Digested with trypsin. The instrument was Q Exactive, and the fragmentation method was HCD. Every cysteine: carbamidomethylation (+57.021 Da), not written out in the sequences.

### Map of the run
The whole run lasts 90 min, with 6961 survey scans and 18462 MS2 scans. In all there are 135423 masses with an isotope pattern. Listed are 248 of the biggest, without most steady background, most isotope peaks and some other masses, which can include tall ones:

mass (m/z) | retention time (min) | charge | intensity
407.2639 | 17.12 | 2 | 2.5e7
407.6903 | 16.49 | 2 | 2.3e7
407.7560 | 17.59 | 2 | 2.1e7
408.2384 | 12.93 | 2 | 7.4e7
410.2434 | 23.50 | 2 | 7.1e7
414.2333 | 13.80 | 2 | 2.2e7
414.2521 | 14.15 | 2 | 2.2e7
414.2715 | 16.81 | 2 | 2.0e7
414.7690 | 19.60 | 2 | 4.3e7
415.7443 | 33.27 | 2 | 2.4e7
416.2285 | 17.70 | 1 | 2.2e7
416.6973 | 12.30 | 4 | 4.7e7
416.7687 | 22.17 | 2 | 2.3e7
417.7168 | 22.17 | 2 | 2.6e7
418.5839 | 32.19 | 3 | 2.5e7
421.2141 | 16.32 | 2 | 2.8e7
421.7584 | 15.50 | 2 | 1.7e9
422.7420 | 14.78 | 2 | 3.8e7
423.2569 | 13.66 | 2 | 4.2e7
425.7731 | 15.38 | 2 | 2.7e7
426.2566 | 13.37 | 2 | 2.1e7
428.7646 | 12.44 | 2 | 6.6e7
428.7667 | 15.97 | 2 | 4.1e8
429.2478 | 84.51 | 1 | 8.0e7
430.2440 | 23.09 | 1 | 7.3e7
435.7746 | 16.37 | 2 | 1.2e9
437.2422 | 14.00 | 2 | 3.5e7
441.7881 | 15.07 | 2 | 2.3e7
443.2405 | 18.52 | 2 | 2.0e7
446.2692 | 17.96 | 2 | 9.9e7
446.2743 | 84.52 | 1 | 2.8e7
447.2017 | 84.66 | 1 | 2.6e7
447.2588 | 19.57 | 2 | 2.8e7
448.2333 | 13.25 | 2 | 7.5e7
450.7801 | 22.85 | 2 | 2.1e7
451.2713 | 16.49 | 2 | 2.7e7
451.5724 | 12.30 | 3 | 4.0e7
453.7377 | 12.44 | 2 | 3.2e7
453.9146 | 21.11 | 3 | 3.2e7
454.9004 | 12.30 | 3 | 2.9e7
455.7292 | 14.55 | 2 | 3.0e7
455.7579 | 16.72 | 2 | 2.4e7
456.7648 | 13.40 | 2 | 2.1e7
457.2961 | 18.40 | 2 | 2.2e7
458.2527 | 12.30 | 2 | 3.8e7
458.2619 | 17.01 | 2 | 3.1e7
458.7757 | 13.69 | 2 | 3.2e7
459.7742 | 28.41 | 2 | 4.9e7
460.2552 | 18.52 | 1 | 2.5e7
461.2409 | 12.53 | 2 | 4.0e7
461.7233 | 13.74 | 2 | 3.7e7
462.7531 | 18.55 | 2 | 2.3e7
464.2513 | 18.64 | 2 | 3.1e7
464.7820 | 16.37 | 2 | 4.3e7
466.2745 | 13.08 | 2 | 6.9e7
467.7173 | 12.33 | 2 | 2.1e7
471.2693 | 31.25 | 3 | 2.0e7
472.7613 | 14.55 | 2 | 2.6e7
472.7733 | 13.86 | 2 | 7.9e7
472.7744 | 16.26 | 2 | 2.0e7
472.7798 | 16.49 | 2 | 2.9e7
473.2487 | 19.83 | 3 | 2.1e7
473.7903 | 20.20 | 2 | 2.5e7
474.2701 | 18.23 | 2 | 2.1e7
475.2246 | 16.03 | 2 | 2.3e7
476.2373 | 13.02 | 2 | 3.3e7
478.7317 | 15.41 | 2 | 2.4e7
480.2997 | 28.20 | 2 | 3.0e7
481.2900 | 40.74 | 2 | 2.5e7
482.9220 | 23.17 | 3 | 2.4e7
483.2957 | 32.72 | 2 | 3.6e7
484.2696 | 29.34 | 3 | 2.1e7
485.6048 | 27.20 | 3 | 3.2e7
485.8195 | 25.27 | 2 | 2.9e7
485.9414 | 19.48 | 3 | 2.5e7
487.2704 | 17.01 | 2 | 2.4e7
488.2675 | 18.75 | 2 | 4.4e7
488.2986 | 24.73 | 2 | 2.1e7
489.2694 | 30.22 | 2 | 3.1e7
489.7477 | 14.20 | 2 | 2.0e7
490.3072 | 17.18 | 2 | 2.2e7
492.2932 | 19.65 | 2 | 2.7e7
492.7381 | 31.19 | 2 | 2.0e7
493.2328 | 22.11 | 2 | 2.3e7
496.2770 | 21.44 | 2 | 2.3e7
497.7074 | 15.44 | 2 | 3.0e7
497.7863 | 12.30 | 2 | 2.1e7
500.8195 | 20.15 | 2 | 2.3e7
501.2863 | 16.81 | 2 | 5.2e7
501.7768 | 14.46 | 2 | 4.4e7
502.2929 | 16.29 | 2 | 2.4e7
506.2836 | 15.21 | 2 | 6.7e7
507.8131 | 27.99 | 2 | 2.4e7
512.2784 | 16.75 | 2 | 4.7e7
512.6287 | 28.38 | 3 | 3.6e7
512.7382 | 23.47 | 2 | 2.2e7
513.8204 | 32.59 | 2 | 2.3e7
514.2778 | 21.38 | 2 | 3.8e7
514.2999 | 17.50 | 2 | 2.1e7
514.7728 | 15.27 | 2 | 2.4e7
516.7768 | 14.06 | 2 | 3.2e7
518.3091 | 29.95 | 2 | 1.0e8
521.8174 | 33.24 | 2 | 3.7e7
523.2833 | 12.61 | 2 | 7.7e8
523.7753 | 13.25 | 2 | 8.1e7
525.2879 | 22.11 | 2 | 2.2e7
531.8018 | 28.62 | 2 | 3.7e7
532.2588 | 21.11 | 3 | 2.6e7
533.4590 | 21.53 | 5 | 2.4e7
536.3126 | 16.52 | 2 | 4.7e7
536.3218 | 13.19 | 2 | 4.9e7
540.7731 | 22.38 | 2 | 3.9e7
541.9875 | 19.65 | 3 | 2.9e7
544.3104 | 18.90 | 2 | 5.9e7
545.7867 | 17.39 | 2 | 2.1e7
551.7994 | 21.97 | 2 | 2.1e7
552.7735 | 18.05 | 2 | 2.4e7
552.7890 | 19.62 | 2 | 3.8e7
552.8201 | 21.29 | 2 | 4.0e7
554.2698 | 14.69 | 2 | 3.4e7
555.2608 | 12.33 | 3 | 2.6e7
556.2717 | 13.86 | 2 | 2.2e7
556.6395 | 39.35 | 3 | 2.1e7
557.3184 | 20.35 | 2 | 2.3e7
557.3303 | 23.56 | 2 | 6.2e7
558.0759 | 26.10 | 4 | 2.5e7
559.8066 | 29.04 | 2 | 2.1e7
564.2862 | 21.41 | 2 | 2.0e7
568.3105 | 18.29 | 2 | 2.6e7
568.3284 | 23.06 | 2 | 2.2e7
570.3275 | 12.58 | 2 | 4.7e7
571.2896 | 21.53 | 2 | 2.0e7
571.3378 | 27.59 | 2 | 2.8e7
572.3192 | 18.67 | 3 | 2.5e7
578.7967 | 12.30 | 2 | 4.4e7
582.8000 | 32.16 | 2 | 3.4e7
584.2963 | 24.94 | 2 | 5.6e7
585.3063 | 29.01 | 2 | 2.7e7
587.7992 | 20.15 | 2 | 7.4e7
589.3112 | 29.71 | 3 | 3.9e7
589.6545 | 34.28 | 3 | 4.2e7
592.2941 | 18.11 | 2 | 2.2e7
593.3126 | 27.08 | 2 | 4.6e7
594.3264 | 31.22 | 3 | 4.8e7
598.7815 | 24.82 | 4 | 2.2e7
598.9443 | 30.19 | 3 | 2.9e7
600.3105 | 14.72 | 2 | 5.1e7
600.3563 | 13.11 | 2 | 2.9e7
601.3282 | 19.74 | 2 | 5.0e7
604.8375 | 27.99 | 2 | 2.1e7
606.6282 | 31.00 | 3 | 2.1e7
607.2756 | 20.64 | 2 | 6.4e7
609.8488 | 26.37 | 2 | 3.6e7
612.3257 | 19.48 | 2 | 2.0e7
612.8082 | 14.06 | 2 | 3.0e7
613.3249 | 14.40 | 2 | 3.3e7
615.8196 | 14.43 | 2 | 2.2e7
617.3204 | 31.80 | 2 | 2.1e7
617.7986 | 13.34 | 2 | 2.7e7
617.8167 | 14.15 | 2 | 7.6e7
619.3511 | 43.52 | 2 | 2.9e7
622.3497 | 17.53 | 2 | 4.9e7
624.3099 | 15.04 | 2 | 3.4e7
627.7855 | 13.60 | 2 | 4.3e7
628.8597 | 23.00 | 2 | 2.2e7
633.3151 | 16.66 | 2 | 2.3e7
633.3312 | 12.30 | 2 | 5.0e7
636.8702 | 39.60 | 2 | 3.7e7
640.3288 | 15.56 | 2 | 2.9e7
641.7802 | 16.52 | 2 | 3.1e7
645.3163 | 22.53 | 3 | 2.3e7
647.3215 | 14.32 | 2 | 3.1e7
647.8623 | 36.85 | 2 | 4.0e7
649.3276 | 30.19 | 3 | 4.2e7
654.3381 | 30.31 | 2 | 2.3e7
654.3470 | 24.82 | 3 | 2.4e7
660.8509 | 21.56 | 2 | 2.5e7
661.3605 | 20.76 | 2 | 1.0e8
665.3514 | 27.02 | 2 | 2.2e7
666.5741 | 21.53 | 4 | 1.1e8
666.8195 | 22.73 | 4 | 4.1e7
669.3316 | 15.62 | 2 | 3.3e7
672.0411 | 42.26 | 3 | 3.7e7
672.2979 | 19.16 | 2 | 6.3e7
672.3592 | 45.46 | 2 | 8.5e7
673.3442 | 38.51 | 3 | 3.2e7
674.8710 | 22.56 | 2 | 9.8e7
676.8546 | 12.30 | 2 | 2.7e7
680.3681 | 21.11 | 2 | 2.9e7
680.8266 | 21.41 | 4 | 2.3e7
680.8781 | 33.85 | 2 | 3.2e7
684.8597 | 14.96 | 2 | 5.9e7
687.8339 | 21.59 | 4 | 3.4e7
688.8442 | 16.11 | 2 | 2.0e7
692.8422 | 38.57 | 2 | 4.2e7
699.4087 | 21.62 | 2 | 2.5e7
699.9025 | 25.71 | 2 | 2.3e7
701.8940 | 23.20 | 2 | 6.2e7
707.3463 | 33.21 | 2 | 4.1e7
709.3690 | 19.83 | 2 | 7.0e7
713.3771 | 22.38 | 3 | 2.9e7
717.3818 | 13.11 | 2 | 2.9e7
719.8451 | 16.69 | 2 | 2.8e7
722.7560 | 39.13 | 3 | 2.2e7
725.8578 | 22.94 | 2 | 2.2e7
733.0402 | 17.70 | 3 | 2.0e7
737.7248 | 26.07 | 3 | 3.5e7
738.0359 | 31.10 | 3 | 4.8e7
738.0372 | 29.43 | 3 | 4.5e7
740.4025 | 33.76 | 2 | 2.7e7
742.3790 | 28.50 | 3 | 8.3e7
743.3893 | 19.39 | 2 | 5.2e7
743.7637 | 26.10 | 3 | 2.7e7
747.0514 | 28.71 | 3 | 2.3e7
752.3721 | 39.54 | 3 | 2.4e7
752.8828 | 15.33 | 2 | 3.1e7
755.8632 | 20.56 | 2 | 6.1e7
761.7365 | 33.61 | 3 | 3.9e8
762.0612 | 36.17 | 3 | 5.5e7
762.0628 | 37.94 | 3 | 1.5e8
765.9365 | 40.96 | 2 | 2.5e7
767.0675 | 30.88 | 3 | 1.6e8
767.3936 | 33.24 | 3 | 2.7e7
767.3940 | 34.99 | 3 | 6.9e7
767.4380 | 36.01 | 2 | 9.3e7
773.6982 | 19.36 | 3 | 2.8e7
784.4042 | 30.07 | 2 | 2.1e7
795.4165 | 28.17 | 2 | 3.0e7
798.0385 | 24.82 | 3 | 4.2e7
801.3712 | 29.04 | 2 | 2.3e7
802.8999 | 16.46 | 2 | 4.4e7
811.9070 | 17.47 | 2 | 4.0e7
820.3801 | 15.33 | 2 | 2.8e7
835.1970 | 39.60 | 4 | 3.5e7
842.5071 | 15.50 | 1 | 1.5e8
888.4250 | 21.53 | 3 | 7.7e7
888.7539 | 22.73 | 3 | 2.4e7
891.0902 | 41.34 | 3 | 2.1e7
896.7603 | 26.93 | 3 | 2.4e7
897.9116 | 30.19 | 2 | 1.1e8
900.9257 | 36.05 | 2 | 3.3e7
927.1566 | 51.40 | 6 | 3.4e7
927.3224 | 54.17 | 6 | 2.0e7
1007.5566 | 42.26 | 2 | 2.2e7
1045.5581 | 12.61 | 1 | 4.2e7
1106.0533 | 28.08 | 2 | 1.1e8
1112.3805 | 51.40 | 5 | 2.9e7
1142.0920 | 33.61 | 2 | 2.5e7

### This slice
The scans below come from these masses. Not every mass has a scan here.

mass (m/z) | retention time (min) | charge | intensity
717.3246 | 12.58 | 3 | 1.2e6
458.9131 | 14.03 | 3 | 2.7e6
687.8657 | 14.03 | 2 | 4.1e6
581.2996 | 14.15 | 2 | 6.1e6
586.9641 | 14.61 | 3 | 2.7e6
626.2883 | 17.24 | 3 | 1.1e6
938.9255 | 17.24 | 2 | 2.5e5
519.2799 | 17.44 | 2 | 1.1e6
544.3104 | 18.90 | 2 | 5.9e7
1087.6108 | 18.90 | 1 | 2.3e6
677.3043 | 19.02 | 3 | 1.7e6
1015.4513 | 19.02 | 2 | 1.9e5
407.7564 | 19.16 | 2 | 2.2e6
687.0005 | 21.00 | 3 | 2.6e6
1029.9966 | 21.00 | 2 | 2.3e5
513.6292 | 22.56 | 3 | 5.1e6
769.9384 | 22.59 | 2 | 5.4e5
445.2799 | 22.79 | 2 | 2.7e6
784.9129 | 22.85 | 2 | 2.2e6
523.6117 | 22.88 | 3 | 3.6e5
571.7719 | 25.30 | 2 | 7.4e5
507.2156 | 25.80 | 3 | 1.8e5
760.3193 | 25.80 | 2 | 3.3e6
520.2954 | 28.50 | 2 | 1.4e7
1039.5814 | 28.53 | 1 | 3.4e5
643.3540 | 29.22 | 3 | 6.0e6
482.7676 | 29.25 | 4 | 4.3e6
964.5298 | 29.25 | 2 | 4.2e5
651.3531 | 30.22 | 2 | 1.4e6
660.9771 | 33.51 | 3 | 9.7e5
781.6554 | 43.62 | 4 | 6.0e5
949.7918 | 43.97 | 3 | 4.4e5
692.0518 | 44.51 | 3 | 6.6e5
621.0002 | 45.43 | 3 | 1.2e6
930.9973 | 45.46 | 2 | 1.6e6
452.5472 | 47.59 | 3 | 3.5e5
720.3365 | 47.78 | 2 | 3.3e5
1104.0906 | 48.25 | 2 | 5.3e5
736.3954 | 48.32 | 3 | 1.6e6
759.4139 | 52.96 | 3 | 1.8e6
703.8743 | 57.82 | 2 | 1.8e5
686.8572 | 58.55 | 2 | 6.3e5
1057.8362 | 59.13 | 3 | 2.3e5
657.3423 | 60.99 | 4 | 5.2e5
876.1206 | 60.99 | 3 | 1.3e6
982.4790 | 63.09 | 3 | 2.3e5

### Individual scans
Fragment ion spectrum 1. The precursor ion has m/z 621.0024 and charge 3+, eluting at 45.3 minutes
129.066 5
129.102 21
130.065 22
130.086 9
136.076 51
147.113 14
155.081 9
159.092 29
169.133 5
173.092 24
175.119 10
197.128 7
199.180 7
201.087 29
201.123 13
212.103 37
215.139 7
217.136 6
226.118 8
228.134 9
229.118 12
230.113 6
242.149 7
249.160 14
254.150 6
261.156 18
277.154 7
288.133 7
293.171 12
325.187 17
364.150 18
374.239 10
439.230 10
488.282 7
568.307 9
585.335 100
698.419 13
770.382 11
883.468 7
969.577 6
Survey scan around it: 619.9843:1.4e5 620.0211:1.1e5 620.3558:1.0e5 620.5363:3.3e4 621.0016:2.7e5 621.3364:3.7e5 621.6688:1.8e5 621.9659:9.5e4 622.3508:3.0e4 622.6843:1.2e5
ID: AEYLQTWGTLIPNINK [99%]
Assignments:
- y5, 585.34
- imm(Y), 136.08
- int PN, 212.10
- imm(W), 159.09
- b2, 201.09
- a2, 173.09
- y1-H2O, 129.10
- y2, 261.16
- b3, 364.15
- int IPN, 325.19
- y1, 147.11
- int YL-CO, 249.16
- y6, 698.42
- y5++, 293.17
- y3, 374.24
- int PNIN, 439.23
- int NI, 228.13
- y5-NH3, 568.31
- y1-NH3, 130.09
- int LQ, 242.15
- int TL, 215.14
- int YL, 277.15
- y4, 488.28
- int TL-H2O, 197.13
- int TW, 288.13
- y9, 969.58
- int QT, 230.11

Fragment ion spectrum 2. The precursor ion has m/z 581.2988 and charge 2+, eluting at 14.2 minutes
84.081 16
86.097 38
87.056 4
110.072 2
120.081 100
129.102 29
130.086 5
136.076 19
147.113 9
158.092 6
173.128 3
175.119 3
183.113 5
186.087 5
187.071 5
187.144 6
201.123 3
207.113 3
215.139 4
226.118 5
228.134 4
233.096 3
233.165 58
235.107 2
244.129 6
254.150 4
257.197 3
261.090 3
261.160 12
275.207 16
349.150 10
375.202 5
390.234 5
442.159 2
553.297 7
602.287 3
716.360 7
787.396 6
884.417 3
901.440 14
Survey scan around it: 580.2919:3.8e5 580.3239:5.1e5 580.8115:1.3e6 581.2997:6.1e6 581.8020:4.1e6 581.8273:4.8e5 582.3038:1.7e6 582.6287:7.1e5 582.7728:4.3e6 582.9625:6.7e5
ID: FLNAYYDKK [90%]
Assignments:
- imm(F), 120.08
- a2, 233.17
- imm(L/I), 86.10
- y1-H2O, 129.10
- imm(Y), 136.08
- imm(K-NH3), 84.08
- y2, 275.21
- y7, 901.44
- b2, 261.16
- int NAY, 349.15
- y1, 147.11
- y4, 553.30
- y5, 716.36
- int DK, 244.13
- int NA-CO, 158.09
- y6, 787.40
- int NA, 186.09
- y3, 390.23
- y1-NH3, 130.09
- b3, 375.20
- imm(N), 87.06
- int LN, 228.13
- y7-NH3, 884.42
- int AY-CO, 207.11
- y2-H2O, 257.20
- int YYD, 442.16
- int AY, 235.11

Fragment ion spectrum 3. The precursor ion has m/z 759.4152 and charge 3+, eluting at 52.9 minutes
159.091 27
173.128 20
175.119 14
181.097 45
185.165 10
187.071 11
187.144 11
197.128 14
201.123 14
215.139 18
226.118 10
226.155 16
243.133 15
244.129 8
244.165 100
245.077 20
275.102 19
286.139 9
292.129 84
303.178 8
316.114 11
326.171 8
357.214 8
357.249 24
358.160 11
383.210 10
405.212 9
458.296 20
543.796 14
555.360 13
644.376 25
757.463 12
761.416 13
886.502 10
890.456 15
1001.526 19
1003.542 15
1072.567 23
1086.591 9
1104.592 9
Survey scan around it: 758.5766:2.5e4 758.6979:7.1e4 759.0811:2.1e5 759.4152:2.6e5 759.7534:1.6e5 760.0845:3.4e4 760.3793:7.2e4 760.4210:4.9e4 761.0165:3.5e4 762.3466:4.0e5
ID: YQIDKLELTVADELWTLPK selected as M+1 [99%]
Assignments:
- y2, 244.17
- b2, 292.13
- imm(W), 159.09
- y5, 644.38
- y3, 357.25
- y9, 1072.57
- int TV-CO, 173.13
- y4, 458.30
- int DE, 245.08
- b2-NH3, 275.10
- y8, 1001.53
- int LT, 215.14
- y2-H2O, 226.16
- int LE, 243.13
- b8, 1003.54
- b7, 890.46
- int LT-H2O, 197.13
- b9-H2O++, 543.80
- int TV, 201.12
- b6, 761.42
- y6, 757.46
- int DEL, 358.16
- int LT-CO, 187.14
- int AD, 187.07
- int ADE, 316.11
- y7, 886.50
- b9-H2O, 1086.59
- int VAD, 286.14
- b3, 405.21
- b9, 1104.59
- int DK, 244.13
- int IDK, 357.21

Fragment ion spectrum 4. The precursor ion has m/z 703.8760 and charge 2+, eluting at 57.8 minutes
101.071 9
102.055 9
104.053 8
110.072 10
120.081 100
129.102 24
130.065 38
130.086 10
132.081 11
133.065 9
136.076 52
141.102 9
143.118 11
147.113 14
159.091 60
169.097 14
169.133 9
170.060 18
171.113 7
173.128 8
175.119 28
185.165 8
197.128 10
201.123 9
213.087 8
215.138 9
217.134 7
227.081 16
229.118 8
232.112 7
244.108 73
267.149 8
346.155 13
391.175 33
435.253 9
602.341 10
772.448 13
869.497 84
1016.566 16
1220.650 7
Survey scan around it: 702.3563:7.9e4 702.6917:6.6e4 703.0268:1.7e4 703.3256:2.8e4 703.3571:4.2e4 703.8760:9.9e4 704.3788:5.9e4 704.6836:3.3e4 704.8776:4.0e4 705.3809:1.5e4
ID: no peptide assigned

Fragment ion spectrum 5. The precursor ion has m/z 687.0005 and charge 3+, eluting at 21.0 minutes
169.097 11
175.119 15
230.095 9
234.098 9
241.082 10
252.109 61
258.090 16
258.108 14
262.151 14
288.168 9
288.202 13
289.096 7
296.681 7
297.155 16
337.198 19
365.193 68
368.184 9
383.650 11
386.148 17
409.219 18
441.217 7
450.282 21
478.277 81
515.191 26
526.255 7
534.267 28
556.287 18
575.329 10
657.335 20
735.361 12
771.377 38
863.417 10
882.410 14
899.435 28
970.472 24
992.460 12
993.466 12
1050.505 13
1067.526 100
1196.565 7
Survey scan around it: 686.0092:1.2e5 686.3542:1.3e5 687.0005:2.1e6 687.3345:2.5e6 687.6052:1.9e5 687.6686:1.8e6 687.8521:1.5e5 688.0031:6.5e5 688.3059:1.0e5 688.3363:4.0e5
ID: GGHILPCQEPAQNTFFSR [99%]
Assignments:
- y9, 1067.53
- b5, 478.28
- b4, 365.19
- b3, 252.11
- y6, 771.38
- y9++, 534.27
- y7, 899.44
- int PCQE, 515.19
- y8, 970.47
- a5, 450.28
- y5, 657.34
- a4, 337.20
- y4, 556.29
- y3, 409.22
- int PCQ, 386.15
- int PC, 258.09
- int PAQ, 297.16
- y1, 175.12
- y2, 262.15
- y7-NH3, 882.41
- int QE, 258.11
- y9-NH3, 1050.51
- b9 isotope, 993.47
- b9, 992.46
- b7, 735.36
- int PA, 169.10
- b8, 863.42
- b6, 575.33
- int PC-CO, 230.10
- b6++, 288.17
- b3-H2O, 234.10
- b7++, 368.18
- y10, 1196.57
- int CQ, 289.10
- y7-H2O++, 441.22

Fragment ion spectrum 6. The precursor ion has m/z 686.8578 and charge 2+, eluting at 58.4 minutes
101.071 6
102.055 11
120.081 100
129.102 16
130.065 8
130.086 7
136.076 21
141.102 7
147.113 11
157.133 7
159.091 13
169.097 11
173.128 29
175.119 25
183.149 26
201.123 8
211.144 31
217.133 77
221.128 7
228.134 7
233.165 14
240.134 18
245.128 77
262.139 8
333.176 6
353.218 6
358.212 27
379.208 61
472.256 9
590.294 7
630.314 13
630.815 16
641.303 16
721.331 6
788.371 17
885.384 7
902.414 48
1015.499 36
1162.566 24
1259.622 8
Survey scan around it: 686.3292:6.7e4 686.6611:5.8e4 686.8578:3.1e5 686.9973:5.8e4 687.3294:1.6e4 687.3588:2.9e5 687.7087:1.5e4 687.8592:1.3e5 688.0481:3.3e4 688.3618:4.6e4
ID: IPFINFFDGFR [70%]; LPFINFFDGFR [30%]
I/L variants: identical fragment masses.
Assignments (best match):
- imm(F), 120.08
- int PF, 245.13
- int PF-CO, 217.13
- y3, 379.21
- y7, 902.41
- y8, 1015.50
- b2, 211.14
- b3, 358.21
- a2, 183.15
- y1, 175.12
- y9, 1162.57
- y6, 788.37
- y10++ isotope, 630.82
- y5, 641.30
- y10++, 630.31
- int PFIN, 472.26
- y10, 1259.62
- y7-NH3, 885.38
- int IN, 228.13

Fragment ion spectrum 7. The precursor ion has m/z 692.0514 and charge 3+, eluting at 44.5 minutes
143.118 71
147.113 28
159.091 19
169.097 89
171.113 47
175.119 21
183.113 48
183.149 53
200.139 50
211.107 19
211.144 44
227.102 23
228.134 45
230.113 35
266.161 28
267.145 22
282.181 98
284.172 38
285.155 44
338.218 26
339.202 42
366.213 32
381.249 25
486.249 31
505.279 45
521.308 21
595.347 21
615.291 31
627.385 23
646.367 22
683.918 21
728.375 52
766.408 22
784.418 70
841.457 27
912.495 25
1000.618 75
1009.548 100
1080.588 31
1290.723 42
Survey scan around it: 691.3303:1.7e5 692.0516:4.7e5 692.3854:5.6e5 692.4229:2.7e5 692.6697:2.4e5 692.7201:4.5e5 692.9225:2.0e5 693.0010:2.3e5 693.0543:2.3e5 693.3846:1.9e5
ID: LGIGDVTQPIAPAIIEAMHK [99%]
Assignments:
- y9, 1009.55
- int PIA, 282.18
- int AP, 169.10
- a2, 143.12
- b8, 784.42
- int PI-CO, 183.15
- y6, 728.38
- b2, 171.11
- int GIG, 228.13
- y9++, 505.28
- int PI, 211.14
- int QPI, 339.20
- y12, 1290.72
- y2, 284.17
- int TQ, 230.11
- y10, 1080.59
- y4, 486.25
- y5, 615.29
- y1, 147.11
- y2-H2O, 266.16
- y7, 841.46
- y8, 912.50
- b8-H2O, 766.41
- y2-NH3, 267.15
- int PAIIEA, 595.35

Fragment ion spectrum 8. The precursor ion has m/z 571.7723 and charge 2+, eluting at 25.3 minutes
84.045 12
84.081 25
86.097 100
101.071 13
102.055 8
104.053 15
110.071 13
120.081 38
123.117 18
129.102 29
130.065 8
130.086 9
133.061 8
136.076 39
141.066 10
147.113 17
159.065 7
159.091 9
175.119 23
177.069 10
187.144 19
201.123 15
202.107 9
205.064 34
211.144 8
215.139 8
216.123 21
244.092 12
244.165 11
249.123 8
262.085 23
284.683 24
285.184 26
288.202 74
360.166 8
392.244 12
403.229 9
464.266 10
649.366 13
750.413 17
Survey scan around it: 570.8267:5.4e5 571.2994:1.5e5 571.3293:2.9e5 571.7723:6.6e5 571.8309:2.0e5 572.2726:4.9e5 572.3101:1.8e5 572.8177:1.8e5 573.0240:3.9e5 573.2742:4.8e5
ID: M(ox)GGMTFVDLR [98%]
Assignments:
- imm(L/I), 86.10
- y2, 288.20
- imm(F), 120.08
- b2, 205.06
- b3, 262.09
- y1, 175.12
- y6, 750.41
- imm(M), 104.05
- y5, 649.37
- b2-CH4SO, 141.07
- a2, 177.07
- y3, 403.23
- int TF, 249.12

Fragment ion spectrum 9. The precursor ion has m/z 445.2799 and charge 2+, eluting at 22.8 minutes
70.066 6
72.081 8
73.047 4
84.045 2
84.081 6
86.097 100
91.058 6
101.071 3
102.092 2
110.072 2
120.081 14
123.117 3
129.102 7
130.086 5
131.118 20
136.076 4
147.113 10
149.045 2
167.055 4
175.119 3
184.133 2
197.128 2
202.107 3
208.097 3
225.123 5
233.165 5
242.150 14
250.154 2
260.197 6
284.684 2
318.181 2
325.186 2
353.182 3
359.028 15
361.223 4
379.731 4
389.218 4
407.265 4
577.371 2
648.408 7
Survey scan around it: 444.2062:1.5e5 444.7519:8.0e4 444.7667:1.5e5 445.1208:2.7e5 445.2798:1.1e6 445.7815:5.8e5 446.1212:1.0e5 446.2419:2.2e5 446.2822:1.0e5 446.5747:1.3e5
ID: QLIQFLK [60%]
Assignments:
- imm(L/I), 86.10
- b2, 242.15
- imm(F), 120.08
- y1, 147.11
- y5, 648.41
- y1-H2O, 129.10
- y2, 260.20
- imm(K-NH3), 84.08
- b2-NH3, 225.12
- y1-NH3, 130.09
- int IQF, 389.22
- y3, 407.27
- a1, 101.07
- imm(Q-NH3), 84.05

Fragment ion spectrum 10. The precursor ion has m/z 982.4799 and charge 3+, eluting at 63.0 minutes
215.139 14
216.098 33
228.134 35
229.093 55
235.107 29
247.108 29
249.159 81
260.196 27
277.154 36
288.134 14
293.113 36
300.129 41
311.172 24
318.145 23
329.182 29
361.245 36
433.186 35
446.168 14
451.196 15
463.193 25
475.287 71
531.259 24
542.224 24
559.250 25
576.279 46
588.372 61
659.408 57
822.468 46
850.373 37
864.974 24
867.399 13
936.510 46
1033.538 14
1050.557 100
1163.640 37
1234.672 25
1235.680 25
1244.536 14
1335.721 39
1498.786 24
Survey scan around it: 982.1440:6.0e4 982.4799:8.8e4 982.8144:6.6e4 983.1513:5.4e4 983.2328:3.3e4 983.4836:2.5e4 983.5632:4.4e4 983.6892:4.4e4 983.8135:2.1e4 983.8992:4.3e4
ID: YINNAAGYYETWYTALNNYALNTLK selected as M+1 [99%]
Assignments:
- y9, 1050.56
- a2, 249.16
- y4, 475.29
- y5, 588.37
- y6, 659.41
- int NN, 229.09
- y7, 822.47
- y8, 936.51
- b5, 576.28
- int NNA, 300.13
- y12, 1335.72
- b8-NH3, 850.37
- y10, 1163.64
- y3, 361.25
- b2, 277.15
- int YE, 293.11
- int TWY-H2O, 433.19
- int IN, 228.13
- int NT, 216.10
- int LNT, 329.18
- int YA, 235.11
- y2, 260.20
- int NNYA, 463.19
- y11 isotope, 1235.68
- y11, 1234.67
- b5-NH3, 559.25
- y13, 1498.79
- int LNT-H2O, 311.17
- int TWY, 451.20
- int TL, 215.14
- int TW, 288.13
- y9-NH3, 1033.54
- b8, 867.40

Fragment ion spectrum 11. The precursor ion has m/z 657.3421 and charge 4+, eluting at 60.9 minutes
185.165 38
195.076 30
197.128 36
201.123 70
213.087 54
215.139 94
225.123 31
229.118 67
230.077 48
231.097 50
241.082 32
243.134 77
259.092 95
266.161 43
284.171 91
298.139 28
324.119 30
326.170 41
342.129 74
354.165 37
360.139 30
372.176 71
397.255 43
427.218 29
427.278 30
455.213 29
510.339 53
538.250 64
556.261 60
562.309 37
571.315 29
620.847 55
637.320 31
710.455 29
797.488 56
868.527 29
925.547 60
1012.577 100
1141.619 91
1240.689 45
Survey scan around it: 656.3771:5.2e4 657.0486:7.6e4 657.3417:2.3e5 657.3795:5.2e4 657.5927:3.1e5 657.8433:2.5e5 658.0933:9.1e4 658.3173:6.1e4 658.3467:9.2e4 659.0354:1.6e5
ID: ETELTVDNIEEIVESGASTVLLHK [99%]
Assignments:
- y10, 1012.58
- int EE, 259.09
- int LT, 215.14
- y2, 284.17
- y11, 1141.62
- int EL, 243.13
- b3-H2O, 342.13
- int IEE, 372.18
- int TV, 201.12
- int VE, 229.12
- y9, 925.55
- b5-H2O, 556.26
- y7, 797.49
- y12++, 620.85
- b2-H2O, 213.09
- y4, 510.34
- b2, 231.10
- int DN, 230.08
- y12, 1240.69
- y3, 397.26
- y2-H2O, 266.16
- int IEE-H2O, 354.17
- y11-H2O++, 562.31
- int LT-H2O, 197.13
- int EE-H2O, 241.08
- int EL-H2O, 225.12
- b3, 360.14
- y11++, 571.32
- y6, 710.46
- b4-H2O, 455.21
- y8, 868.53

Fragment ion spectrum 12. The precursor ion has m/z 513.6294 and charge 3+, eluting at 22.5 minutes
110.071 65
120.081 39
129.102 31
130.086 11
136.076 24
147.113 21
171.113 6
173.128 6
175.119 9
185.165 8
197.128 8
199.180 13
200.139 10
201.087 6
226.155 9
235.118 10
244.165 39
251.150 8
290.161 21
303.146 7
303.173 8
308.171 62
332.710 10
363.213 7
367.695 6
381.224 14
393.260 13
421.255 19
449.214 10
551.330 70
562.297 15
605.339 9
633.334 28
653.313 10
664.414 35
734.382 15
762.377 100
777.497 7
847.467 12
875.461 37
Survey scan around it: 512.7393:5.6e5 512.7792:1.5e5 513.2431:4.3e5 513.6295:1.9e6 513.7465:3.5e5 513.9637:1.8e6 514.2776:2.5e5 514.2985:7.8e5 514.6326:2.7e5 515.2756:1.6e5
ID: YRELAELIGLHPK [99%]
Assignments:
- b6, 762.38
- y5, 551.33
- imm(H), 110.07
- int GLH, 308.17
- y2, 244.17
- b7, 875.46
- y6, 664.41
- y1-H2O, 129.10
- b5, 633.33
- imm(Y), 136.08
- y1, 147.11
- int IGLH, 421.26
- a6, 734.38
- b4, 562.30
- y3, 381.22
- a7, 847.47
- y1-NH3, 130.09
- int HP, 235.12
- y6++, 332.71
- b3, 449.21
- y2-H2O, 226.16
- a5, 605.34
- int LH, 251.15
- b2-NH3, 303.15
- y3-H2O, 363.21
- y7, 777.50
- int AE, 201.09
- int IG, 171.11

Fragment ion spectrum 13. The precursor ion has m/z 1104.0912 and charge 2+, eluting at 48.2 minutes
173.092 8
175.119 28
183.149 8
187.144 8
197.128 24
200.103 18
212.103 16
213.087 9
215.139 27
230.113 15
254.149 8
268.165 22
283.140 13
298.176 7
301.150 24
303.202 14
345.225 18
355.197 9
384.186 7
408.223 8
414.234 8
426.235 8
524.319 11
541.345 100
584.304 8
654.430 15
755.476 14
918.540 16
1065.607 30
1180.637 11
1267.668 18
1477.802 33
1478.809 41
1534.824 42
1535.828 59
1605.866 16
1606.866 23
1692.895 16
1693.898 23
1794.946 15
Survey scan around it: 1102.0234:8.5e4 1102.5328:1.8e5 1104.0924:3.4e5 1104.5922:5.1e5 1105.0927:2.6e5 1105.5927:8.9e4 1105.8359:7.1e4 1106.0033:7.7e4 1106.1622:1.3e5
ID: LTAQTSAGPLSDFYTLPVGIR [99%]
Assignments:
- y5, 541.35
- y14 isotope, 1535.83
- y14, 1534.82
- y13 isotope, 1478.81
- y13, 1477.80
- y9, 1065.61
- y1, 175.12
- b2, 215.14
- b2-H2O, 197.13
- int TAQ, 301.15
- y15 isotope, 1606.87
- y16 isotope, 1693.90
- b3-H2O, 268.17
- y11, 1267.67
- int AQ, 200.10
- y3, 345.23
- y16, 1692.90
- y8, 918.54
- int QT-H2O, 212.10
- y15, 1605.87
- y6, 654.43
- int QT, 230.11
- y7, 755.48
- int TAQ-H2O, 283.14
- y5-NH3, 524.32
- y10, 1180.64
- int GPLS, 355.20
- int TA, 173.09
- a2, 187.14
- int PVG, 254.15
- b6-H2O, 584.30
- b4, 414.23
- int PLS, 298.18

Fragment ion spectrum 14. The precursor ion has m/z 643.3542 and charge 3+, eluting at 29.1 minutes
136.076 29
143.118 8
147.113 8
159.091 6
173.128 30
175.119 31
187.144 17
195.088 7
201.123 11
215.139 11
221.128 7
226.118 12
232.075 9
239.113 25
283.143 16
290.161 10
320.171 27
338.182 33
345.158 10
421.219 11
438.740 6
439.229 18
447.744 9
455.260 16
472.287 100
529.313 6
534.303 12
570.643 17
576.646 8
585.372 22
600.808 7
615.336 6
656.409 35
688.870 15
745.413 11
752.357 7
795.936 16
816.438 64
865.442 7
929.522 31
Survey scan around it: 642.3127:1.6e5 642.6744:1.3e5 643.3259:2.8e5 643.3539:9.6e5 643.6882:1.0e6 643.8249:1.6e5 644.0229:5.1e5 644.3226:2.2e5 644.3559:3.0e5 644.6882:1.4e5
ID: SIHTLFGDKLCAIPSLR [99%]
Assignments:
- y4, 472.29
- y7, 816.44
- y6, 656.41
- b3, 338.18
- y1, 175.12
- y8, 929.52
- a2, 173.13
- b3-H2O, 320.17
- int HT, 239.11
- y5, 585.37
- b4, 439.23
- int TL-CO, 187.14
- y14++, 795.94
- y4-NH3, 455.26
- y12++, 688.87
- b5-H2O, 534.30
- y13++, 745.41
- int TL, 215.14
- b4-H2O, 421.22
- b2, 201.12
- int LCA, 345.16
- int CA, 232.08
- y15+++, 576.65
- y11++, 615.34
- y9++, 529.31

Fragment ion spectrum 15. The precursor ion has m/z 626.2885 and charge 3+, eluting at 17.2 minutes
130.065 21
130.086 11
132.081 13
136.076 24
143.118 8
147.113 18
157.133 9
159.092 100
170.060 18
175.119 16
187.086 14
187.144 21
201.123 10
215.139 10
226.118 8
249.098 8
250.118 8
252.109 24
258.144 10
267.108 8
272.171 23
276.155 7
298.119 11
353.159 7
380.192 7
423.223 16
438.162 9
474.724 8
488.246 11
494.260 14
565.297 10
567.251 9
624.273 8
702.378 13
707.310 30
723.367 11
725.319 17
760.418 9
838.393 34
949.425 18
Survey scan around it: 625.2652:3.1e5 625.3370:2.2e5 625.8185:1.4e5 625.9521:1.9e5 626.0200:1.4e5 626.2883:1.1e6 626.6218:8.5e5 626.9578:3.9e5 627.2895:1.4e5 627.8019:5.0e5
ID: HNTVDGTWQN(deam)GTAAFEK [99%]
Assignments:
- imm(W), 159.09
- y8, 838.39
- b7-H2O, 707.31
- b2, 252.11
- y9-NH3, 949.43
- y1, 147.11
- b7, 725.32
- y3, 423.22
- y4, 494.26
- y7, 723.37
- y1-NH3, 130.09
- y5, 565.30
- int TV, 201.12
- y2-H2O, 258.14
- b5, 567.25
- b6, 624.27
- y9-H2O++, 474.72
- b3, 353.16
- y2, 276.16

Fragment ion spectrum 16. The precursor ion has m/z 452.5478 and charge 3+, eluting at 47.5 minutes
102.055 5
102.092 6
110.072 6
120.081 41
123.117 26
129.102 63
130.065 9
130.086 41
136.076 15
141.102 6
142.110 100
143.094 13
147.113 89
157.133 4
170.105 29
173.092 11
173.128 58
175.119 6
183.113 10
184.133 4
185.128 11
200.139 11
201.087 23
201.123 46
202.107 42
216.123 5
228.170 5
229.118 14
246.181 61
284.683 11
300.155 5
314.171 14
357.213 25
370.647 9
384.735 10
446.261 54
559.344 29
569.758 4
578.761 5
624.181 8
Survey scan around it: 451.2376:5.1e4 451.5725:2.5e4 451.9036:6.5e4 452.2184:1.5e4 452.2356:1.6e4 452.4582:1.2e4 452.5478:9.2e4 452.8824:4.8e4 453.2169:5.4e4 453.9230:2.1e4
ID: no confident match

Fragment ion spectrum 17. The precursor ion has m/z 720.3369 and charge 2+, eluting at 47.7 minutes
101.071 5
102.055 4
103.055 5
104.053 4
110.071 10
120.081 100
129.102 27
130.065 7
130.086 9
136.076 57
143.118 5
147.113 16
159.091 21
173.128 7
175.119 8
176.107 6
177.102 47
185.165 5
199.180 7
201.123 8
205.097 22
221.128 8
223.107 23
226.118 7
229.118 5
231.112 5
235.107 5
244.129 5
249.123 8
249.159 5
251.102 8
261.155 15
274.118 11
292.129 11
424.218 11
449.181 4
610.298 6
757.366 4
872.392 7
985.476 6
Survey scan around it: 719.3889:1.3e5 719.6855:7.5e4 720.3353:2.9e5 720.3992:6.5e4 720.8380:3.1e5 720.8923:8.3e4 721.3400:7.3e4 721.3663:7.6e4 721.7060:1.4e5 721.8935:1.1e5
ID: GFSYLDFWYNK [99%]
Assignments:
- imm(F), 120.08
- imm(Y), 136.08
- a2, 177.10
- y1-H2O, 129.10
- int SY-CO, 223.11
- b2, 205.10
- imm(W), 159.09
- y1, 147.11
- y2, 261.16
- y3, 424.22
- b3-H2O, 274.12
- b3, 292.13
- y1-NH3, 130.09
- int SY, 251.10
- int LD-CO, 201.12
- y6, 872.39
- y7, 985.48
- y4, 610.30
- int FS, 235.11
- y2-NH3, 244.13
- int LD, 229.12
- y5, 757.37
- int DFW, 449.18

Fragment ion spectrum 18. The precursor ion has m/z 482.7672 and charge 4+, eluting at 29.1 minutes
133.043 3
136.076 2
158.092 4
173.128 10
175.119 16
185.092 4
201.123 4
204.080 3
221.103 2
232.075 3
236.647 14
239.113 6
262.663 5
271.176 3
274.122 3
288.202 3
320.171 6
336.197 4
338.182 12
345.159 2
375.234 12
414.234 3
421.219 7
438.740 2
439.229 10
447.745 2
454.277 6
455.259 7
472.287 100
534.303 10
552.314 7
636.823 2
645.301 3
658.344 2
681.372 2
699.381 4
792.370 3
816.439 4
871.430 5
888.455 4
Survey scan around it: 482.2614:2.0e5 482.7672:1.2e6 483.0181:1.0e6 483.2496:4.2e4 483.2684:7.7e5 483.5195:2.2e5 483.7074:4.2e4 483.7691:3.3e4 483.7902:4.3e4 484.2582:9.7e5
Same neutral mass as scan 14, at another charge and at about the same time. Recurring here: scan 14's b2, b3, b4, y1, y4 and y7.
ID: SIHTLFGDKLCAIPSLR [99%]
Assignments:
- y4, 472.29
- y1, 175.12
- y4++, 236.65
- y3, 375.23
- b3, 338.18
- b4, 439.23
- a2, 173.13
- b5-H2O, 534.30
- y4-NH3, 455.26
- b4-H2O, 421.22
- b5, 552.31
- int HT, 239.11
- b3-H2O, 320.17
- y4-H2O, 454.28
- b8, 871.43
- b6, 699.38
- b2, 201.12
- int PS, 185.09
- y1-NH3, 158.09
- y7, 816.44
- y2-NH3, 271.18
- int LC, 274.12
- imm(C(cam)), 133.04
- int CA-CO, 204.08
- y2, 288.20
- int CA, 232.08
- int GDKL, 414.23
- b11++, 636.82
- int LCA, 345.16
- int HT-H2O, 221.10
- b6-H2O, 681.37

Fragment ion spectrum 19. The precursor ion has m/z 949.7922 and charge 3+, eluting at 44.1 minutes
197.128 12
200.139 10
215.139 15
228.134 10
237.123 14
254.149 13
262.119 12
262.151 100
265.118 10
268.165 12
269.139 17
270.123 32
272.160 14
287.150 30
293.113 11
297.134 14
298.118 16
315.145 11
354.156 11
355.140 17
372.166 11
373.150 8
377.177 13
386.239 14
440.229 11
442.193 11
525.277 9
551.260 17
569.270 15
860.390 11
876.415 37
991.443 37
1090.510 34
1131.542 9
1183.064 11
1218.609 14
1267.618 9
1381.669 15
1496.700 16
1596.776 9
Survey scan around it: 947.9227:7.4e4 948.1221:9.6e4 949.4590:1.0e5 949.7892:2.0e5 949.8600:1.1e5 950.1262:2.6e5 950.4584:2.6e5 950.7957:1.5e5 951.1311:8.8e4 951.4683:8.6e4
ID: QWGLTYEFNLVDYKVDGNNTIDSR [90%]
Assignments:
- y2, 262.15
- y9, 991.44
- y8, 876.42
- y10, 1090.51
- a2, 287.15
- b3-NH3, 355.14
- y13, 1496.70
- b2-NH3, 298.12
- int LT, 215.14
- y12, 1381.67
- b5-NH3, 569.27
- int GLT, 272.16
- y4-NH3++, 237.12
- y11, 1218.61
- b2-H2O, 297.13
- int GLT-H2O, 254.15
- y3, 377.18
- int FN, 262.12
- int LT-H2O, 197.13
- b2, 315.15
- int YE, 293.11
- b3, 372.17
- b3-H2O, 354.16
- b7-H2O, 860.39
- int TY, 265.12
- int NL, 228.13
- int NL-CO, 200.14
- y19++, 1131.54

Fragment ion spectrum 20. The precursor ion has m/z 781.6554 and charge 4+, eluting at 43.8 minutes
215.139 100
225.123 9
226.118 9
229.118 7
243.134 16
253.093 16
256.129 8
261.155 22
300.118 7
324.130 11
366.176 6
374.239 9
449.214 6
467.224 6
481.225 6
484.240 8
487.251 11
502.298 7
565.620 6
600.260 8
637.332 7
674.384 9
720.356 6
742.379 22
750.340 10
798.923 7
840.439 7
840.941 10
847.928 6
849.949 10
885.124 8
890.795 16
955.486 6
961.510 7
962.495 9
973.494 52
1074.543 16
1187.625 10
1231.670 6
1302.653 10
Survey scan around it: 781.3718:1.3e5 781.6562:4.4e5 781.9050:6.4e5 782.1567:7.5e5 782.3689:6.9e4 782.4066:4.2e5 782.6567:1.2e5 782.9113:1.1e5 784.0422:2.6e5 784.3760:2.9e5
ID: ELPNPASIDHEVIVVAHDLTPSDTAQLNK [90%]
Assignments:
- a2, 215.14
- y9, 973.49
- y2, 261.16
- b2, 243.13
- int DH, 253.09
- y25+++, 890.80
- y9++, 487.25
- int AHD, 324.13
- y11, 1187.63
- y6, 674.38
- b2-H2O, 225.12
- y3, 374.24
- int PASID, 484.24
- int PSDTAQ, 600.26
- int PAS, 256.13
- int PSD, 300.12
- int ID, 229.12
- b15-NH3++, 798.92
- y4, 502.30
- int HDLT, 467.22
- y9-H2O, 955.49
- y13++, 720.36
- int IDH, 366.18

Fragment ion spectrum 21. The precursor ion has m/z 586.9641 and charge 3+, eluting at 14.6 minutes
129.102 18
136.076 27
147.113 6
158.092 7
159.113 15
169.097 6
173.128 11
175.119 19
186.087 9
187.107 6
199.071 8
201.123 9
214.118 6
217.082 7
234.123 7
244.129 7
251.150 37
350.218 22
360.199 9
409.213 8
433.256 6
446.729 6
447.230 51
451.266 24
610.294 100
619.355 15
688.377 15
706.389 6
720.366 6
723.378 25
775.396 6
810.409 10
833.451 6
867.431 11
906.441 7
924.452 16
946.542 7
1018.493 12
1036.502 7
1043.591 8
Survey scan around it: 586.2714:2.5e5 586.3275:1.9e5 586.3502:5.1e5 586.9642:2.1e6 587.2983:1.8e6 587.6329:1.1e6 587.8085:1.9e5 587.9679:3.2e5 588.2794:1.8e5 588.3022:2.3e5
ID: unidentified

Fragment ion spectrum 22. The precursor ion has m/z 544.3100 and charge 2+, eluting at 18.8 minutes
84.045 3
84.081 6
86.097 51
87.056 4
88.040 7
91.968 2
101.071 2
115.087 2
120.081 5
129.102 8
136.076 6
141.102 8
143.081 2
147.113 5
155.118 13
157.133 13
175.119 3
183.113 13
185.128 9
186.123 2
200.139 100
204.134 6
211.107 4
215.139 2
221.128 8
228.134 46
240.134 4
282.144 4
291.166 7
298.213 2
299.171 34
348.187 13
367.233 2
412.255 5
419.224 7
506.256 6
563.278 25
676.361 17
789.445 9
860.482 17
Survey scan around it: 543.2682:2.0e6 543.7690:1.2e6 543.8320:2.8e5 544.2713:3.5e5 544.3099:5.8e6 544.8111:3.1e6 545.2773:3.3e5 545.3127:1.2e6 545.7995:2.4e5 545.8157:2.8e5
ID: NIALLGSAGSGK [99%]
Assignments:
- a2, 200.14
- imm(L/I), 86.10
- b2, 228.13
- b3, 299.17
- y7, 563.28
- y10, 860.48
- y8, 676.36
- y4, 348.19
- int IA-CO, 157.13
- y9, 789.45
- int IA, 185.13
- y1-H2O, 129.10
- y3, 291.17
- y5, 419.22
- y2, 204.13
- y6, 506.26
- imm(K-NH3), 84.08
- y1, 147.11
- b4, 412.26
- y7++, 282.14
- a1, 87.06
- b2-NH3, 211.11
- y2-H2O, 186.12
- int IAL, 298.21

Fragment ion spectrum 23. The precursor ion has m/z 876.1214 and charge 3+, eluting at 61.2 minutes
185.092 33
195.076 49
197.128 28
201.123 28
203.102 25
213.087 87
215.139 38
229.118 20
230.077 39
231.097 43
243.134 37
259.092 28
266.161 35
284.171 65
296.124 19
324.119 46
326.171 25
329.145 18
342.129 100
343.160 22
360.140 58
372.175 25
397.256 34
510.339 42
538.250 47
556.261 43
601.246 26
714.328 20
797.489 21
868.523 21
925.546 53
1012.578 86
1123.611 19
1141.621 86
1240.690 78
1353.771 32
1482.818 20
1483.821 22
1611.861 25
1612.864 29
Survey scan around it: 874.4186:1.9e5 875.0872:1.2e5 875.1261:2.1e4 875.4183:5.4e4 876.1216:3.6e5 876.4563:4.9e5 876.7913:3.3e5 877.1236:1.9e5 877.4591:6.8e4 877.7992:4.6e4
Same neutral mass as scan 11, in a different charge state and at about the same time. Shared peaks include that scan's y3, y4, y7, y8, y9, y10, y11 and y12.
ID: ETELTVDNIEEIVESGASTVLLHK [99%]
Assignments:
- b3-H2O, 342.13
- b2-H2O, 213.09
- y10, 1012.58
- y11, 1141.62
- y12, 1240.69
- y2, 284.17
- b3, 360.14
- y9, 925.55
- b2, 231.10
- b5-H2O, 556.26
- y4, 510.34
- int DN, 230.08
- int LT, 215.14
- int EL, 243.13
- y2-H2O, 266.16
- y3, 397.26
- y13, 1353.77
- y15 isotope, 1612.86
- int TV, 201.12
- int EE, 259.09
- int LT-H2O, 197.13
- int IEE, 372.18
- a2, 203.10
- y15, 1611.86
- int DNI, 343.16
- y14 isotope, 1483.82
- y8, 868.52
- y7, 797.49
- int VE, 229.12
- y14, 1482.82
- y11-H2O, 1123.61
- int VDN, 329.15

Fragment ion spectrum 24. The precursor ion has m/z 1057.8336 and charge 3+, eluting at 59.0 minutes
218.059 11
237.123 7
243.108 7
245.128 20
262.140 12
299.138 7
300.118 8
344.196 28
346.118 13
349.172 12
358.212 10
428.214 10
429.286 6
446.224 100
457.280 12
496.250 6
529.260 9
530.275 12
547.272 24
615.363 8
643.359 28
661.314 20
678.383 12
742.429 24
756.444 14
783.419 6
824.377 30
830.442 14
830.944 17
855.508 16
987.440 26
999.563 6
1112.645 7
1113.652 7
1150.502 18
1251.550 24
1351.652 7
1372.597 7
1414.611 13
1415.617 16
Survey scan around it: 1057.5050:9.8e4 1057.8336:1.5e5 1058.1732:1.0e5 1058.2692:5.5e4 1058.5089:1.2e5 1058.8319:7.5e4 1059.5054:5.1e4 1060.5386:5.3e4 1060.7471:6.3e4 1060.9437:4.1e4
ID: LPFVWLVSAVGN(deam)AGCGQYTYYYNTPSDK [45%]; LPFVWLVSAVGNAGCGQYTYYYNTPSDK selected as M+1 [35%]; LPFVWLVSAVGNAGCGQ(deam)YTYYYNTPSDK [10%]
Either deamidation, or the instrument picked a heavier isotope.
Assignments (best match):
- y4, 446.22
- y7, 824.38
- int PFV, 344.20
- b5, 643.36
- y8, 987.44
- y10, 1251.55
- int PFVWLV, 742.43
- y5, 547.27
- int PF, 245.13
- y6, 661.31
- y9, 1150.50
- b7, 855.51
- y11 isotope, 1415.62
- b6, 756.44
- y11, 1414.61
- int CGQ, 346.12
- int PFVW, 530.28
- y3, 349.17
- y2, 262.14
- b4, 457.28
- int GC, 218.06
- b3, 358.21
- y4-H2O, 428.21
- y5-H2O, 529.26
- a5, 615.36
- int PSD, 300.12
- b10 isotope, 1113.65
- b10, 1112.65
- a4, 429.29

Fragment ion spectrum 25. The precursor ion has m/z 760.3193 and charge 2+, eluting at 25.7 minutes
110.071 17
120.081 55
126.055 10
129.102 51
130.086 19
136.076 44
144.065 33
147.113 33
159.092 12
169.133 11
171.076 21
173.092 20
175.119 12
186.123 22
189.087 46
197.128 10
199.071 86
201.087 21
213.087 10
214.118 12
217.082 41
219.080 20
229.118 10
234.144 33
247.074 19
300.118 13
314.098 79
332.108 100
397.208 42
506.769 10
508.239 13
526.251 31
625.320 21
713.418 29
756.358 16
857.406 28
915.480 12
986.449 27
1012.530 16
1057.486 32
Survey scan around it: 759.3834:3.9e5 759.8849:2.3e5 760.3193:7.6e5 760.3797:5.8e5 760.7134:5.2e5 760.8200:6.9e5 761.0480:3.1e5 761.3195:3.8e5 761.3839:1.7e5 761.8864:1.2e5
ID: DTDMAEEMVTYSK [99%]
Assignments:
- b3, 332.11
- b2-H2O, 199.07
- b3-H2O, 314.10
- y1-H2O, 129.10
- a2, 189.09
- imm(Y), 136.08
- y3, 397.21
- b2, 217.08
- y1, 147.11
- y2, 234.14
- y9, 1057.49
- y7, 857.41
- y8, 986.45
- int AE, 201.09
- int DM-CO, 219.08
- int AE-CO, 173.09
- y1-NH3, 130.09
- int DM, 247.07

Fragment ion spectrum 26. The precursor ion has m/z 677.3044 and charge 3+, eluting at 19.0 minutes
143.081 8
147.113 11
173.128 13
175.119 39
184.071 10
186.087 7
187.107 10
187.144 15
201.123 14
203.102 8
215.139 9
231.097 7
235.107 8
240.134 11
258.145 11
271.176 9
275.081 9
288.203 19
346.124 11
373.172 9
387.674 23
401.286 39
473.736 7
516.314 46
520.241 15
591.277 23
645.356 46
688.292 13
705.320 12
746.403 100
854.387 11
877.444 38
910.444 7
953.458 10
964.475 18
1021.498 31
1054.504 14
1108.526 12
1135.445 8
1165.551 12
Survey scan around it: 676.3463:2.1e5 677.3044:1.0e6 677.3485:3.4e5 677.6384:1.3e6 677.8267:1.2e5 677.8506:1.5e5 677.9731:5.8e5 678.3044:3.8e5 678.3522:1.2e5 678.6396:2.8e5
ID: KEDFANCGSGSMTEDIIR [99%]
Assignments:
- y6, 746.40
- y5, 645.36
- y4, 516.31
- y3, 401.29
- y1, 175.12
- y7, 877.44
- y9, 1021.50
- b5, 591.28
- y2, 288.20
- y8, 964.48
- b4, 520.24
- b6-NH3, 688.29
- y10, 1108.53
- b6, 705.32
- y11, 1165.55
- int TED, 346.12
- b2-H2O, 240.13
- b2, 258.15
- y2-NH3, 271.18
- b3, 373.17
- int NC, 275.08
- int TE-CO, 203.10
- b11-H2O, 1135.45
- int TE, 231.10
- int AN, 186.09
- y8-H2O++, 473.74

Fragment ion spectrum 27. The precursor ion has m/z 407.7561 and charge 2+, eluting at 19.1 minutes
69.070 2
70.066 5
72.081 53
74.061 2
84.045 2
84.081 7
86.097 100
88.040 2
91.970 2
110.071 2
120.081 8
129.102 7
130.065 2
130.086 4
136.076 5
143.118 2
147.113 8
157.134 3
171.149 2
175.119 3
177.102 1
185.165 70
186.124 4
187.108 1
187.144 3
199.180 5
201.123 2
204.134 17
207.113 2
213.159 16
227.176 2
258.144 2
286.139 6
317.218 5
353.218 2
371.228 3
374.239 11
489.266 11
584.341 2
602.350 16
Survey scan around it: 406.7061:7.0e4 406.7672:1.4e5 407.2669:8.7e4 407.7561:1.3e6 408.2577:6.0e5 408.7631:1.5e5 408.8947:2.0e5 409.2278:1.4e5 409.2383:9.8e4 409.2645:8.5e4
ID: VILDNLK [10%]; VLIDNIK [10%]; VILDNIK [10%]; LVLDNLK [10%]
Assignments (best match):
- imm(L/I), 86.10
- a2, 185.17
- imm(V), 72.08
- y5, 602.35
- b2, 213.16
- y3, 374.24
- y4, 489.27
- y1, 147.11
- y1-H2O, 129.10
- imm(K-NH3), 84.08
- int IL-CO, 199.18
- y1-NH3, 130.09
- int IL, 227.18
- y5-H2O, 584.34
- imm(D), 88.04

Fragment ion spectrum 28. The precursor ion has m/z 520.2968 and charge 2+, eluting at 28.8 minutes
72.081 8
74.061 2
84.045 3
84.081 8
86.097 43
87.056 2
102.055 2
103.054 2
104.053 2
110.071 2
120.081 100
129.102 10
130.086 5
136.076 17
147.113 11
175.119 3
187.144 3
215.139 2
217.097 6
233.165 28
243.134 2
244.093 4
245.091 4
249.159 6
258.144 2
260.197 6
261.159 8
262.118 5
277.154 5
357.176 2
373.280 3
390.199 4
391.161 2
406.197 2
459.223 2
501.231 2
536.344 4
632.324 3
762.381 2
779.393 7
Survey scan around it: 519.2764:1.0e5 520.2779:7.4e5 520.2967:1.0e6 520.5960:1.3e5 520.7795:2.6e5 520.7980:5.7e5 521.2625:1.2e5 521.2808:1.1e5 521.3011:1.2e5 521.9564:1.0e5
ID: FNEIYLLK [99%]
Assignments:
- imm(F), 120.08
- imm(L/I), 86.10
- imm(Y), 136.08
- y1, 147.11
- y1-H2O, 129.10
- imm(K-NH3), 84.08
- y2, 260.20
- int IY-CO, 249.16
- int IY, 277.15
- b2, 262.12
- y1-NH3, 130.09
- y4, 536.34
- b2-NH3, 245.09
- int NE, 244.09
- imm(E-H2O), 84.05
- y3, 373.28
- int EI-CO, 215.14
- imm(E), 102.06
- b6-H2O, 762.38
- int EI, 243.13
- int NEI, 357.18
- int EIY, 406.20
- imm(N), 87.06
- b3, 391.16

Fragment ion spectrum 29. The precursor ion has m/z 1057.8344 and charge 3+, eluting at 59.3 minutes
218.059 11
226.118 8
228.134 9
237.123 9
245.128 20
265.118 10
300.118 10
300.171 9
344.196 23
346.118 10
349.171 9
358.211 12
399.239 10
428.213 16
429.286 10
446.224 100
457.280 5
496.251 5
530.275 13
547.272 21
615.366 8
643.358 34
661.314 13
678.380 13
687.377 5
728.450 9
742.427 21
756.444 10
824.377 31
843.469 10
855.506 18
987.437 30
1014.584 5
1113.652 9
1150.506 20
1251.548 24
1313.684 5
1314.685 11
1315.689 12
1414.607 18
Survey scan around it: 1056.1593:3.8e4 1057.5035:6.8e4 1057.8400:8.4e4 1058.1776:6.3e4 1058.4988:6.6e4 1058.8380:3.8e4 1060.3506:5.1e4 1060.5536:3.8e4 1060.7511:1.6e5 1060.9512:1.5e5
ID: LPFVWLVSAVGN(deam)AGCGQYTYYYNTPSDK [45%]; LPFVWLVSAVGNAGCGQYTYYYNTPSDK selected as M+1 [40%]; LPFVWLVSAVGNAGCGQ(deam)YTYYYNTPSDK [5%]
Either deamidation, or the instrument picked a heavier isotope.
Assignments (best match):
- y4, 446.22
- b5, 643.36
- y7, 824.38
- y8, 987.44
- y10, 1251.55
- int PFV, 344.20
- y5, 547.27
- int PFVWLV, 742.43
- y9, 1150.51
- int PF, 245.13
- y11, 1414.61
- b7, 855.51
- y4-H2O, 428.21
- y6, 661.31
- int PFVW, 530.28
- b3, 358.21
- int GC, 218.06
- int CGQ, 346.12
- b6, 756.44
- int YT, 265.12
- a4, 429.29
- int PSD, 300.12
- int VWL, 399.24
- a6, 728.45
- int YT-CO, 237.12
- int WL, 300.17
- int AVG, 228.13
- y3, 349.17
- a5, 615.37
- b4, 457.28

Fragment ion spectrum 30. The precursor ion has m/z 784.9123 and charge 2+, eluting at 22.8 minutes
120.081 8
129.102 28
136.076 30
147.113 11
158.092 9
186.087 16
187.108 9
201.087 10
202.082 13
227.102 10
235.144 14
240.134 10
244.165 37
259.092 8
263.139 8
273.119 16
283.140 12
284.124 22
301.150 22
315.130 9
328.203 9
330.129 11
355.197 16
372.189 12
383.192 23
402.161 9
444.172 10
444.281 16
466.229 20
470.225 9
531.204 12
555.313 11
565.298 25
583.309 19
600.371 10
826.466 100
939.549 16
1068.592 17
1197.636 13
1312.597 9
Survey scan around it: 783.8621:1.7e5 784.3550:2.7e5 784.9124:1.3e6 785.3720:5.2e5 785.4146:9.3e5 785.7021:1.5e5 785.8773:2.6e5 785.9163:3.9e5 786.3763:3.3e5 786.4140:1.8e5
ID: VSNAEEIPEGVSLPK [99%]
Assignments:
- y8, 826.47
- y2, 244.17
- y1-H2O, 129.10
- int PEGV, 383.19
- b3, 301.15
- b3-NH3, 284.12
- int PEGVSL, 583.31
- y10, 1068.59
- int SNA, 273.12
- y4, 444.28
- y9, 939.55
- int NA, 186.09
- y11, 1197.64
- int SN, 202.08
- b4, 372.19
- b3-H2O, 283.14
- y1, 147.11
- int AEE, 330.13
- int NAEE, 444.17
- int PE, 227.10
- y6, 600.37
- int AE, 201.09
- int SNAE, 402.16
- int NA-CO, 158.09
- int PEGVS, 470.23
- b2, 187.11
- int NAE, 315.13
- int EE, 259.09

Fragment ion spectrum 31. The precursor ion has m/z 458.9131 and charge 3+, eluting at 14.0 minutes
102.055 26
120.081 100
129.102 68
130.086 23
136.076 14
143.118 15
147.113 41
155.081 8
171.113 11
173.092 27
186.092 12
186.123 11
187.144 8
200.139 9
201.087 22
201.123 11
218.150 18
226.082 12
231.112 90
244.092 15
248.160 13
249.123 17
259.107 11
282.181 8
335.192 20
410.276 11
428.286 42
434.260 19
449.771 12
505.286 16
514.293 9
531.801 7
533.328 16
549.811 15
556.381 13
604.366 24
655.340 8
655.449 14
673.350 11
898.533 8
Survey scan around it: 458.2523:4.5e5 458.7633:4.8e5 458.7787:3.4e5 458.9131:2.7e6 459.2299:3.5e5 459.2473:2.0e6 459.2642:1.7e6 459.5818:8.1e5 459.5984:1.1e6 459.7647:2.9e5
ID: EFAENEVKPLAK [99%]
Assignments:
- imm(F), 120.08
- y1-H2O, 129.10
- y4, 428.29
- y1, 147.11
- int AE-CO, 173.09
- a1, 102.06
- y1-NH3, 130.09
- int AE, 201.09
- y2, 218.15
- a2, 249.12
- y9-H2O++, 505.29
- int EN, 244.09
- y10++, 549.81
- y6, 655.45
- y5, 556.38
- y8++, 449.77
- int EN-H2O, 226.08
- y2-NH3, 201.12
- y4-H2O, 410.28
- b2-H2O, 259.11
- y9++, 514.29
- y2-H2O, 200.14
- int PLA, 282.18
- y8, 898.53

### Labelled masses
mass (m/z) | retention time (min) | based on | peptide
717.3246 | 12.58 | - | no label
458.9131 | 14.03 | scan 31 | EFAENEVKPLAK
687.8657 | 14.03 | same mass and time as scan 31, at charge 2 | EFAENEVKPLAK
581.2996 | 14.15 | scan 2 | FLNAYYDKK
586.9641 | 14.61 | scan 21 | no label
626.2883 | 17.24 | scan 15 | HNTVDGTWQN(deam)GTAAFEK
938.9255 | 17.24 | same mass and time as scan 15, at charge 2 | HNTVDGTWQN(deam)GTAAFEK
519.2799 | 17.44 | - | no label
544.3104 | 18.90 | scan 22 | NIALLGSAGSGK
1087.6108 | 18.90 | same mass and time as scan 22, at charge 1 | NIALLGSAGSGK
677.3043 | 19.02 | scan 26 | KEDFANCGSGSMTEDIIR
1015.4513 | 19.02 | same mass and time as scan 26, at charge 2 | KEDFANCGSGSMTEDIIR
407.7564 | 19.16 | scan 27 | VILDNLK (only a guess)
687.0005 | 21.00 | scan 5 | GGHILPCQEPAQNTFFSR
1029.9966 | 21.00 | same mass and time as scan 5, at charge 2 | GGHILPCQEPAQNTFFSR
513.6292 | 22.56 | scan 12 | YRELAELIGLHPK
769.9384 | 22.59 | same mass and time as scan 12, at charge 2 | YRELAELIGLHPK
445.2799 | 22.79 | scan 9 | QLIQFLK (uncertain)
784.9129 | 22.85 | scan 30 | VSNAEEIPEGVSLPK
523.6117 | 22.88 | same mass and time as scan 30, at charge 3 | VSNAEEIPEGVSLPK
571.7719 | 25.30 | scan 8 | M(ox)GGMTFVDLR
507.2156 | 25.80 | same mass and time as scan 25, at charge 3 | DTDMAEEMVTYSK
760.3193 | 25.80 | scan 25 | DTDMAEEMVTYSK
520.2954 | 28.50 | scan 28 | FNEIYLLK
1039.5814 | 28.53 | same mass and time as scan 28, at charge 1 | FNEIYLLK
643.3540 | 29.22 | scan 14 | SIHTLFGDKLCAIPSLR
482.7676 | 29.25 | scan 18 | SIHTLFGDKLCAIPSLR
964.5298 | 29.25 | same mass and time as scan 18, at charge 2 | SIHTLFGDKLCAIPSLR
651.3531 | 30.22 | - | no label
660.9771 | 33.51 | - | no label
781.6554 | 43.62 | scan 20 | ELPNPASIDHEVIVVAHDLTPSDTAQLNK
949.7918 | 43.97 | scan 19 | QWGLTYEFNLVDYKVDGNNTIDSR
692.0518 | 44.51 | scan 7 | LGIGDVTQPIAPAIIEAMHK
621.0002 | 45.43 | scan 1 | AEYLQTWGTLIPNINK
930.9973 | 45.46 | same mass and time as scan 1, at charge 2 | AEYLQTWGTLIPNINK
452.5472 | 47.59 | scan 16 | no label
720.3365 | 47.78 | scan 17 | GFSYLDFWYNK
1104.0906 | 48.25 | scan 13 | LTAQTSAGPLSDFYTLPVGIR
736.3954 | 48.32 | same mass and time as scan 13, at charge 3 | LTAQTSAGPLSDFYTLPVGIR
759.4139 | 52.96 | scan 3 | YQIDKLELTVADELWTLPK selected as M+1
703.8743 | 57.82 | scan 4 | no label
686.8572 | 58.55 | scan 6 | IPFINFFDGFR (I or L uncertain)
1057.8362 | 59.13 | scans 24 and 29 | LPFVWLVSAVGN(deam)AGCGQYTYYYNTPSDK (uncertain)
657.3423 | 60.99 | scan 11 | ETELTVDNIEEIVESGASTVLLHK
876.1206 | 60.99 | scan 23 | ETELTVDNIEEIVESGASTVLLHK
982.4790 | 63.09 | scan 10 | YINNAAGYYETWYTALNNYALNTLK selected as M+1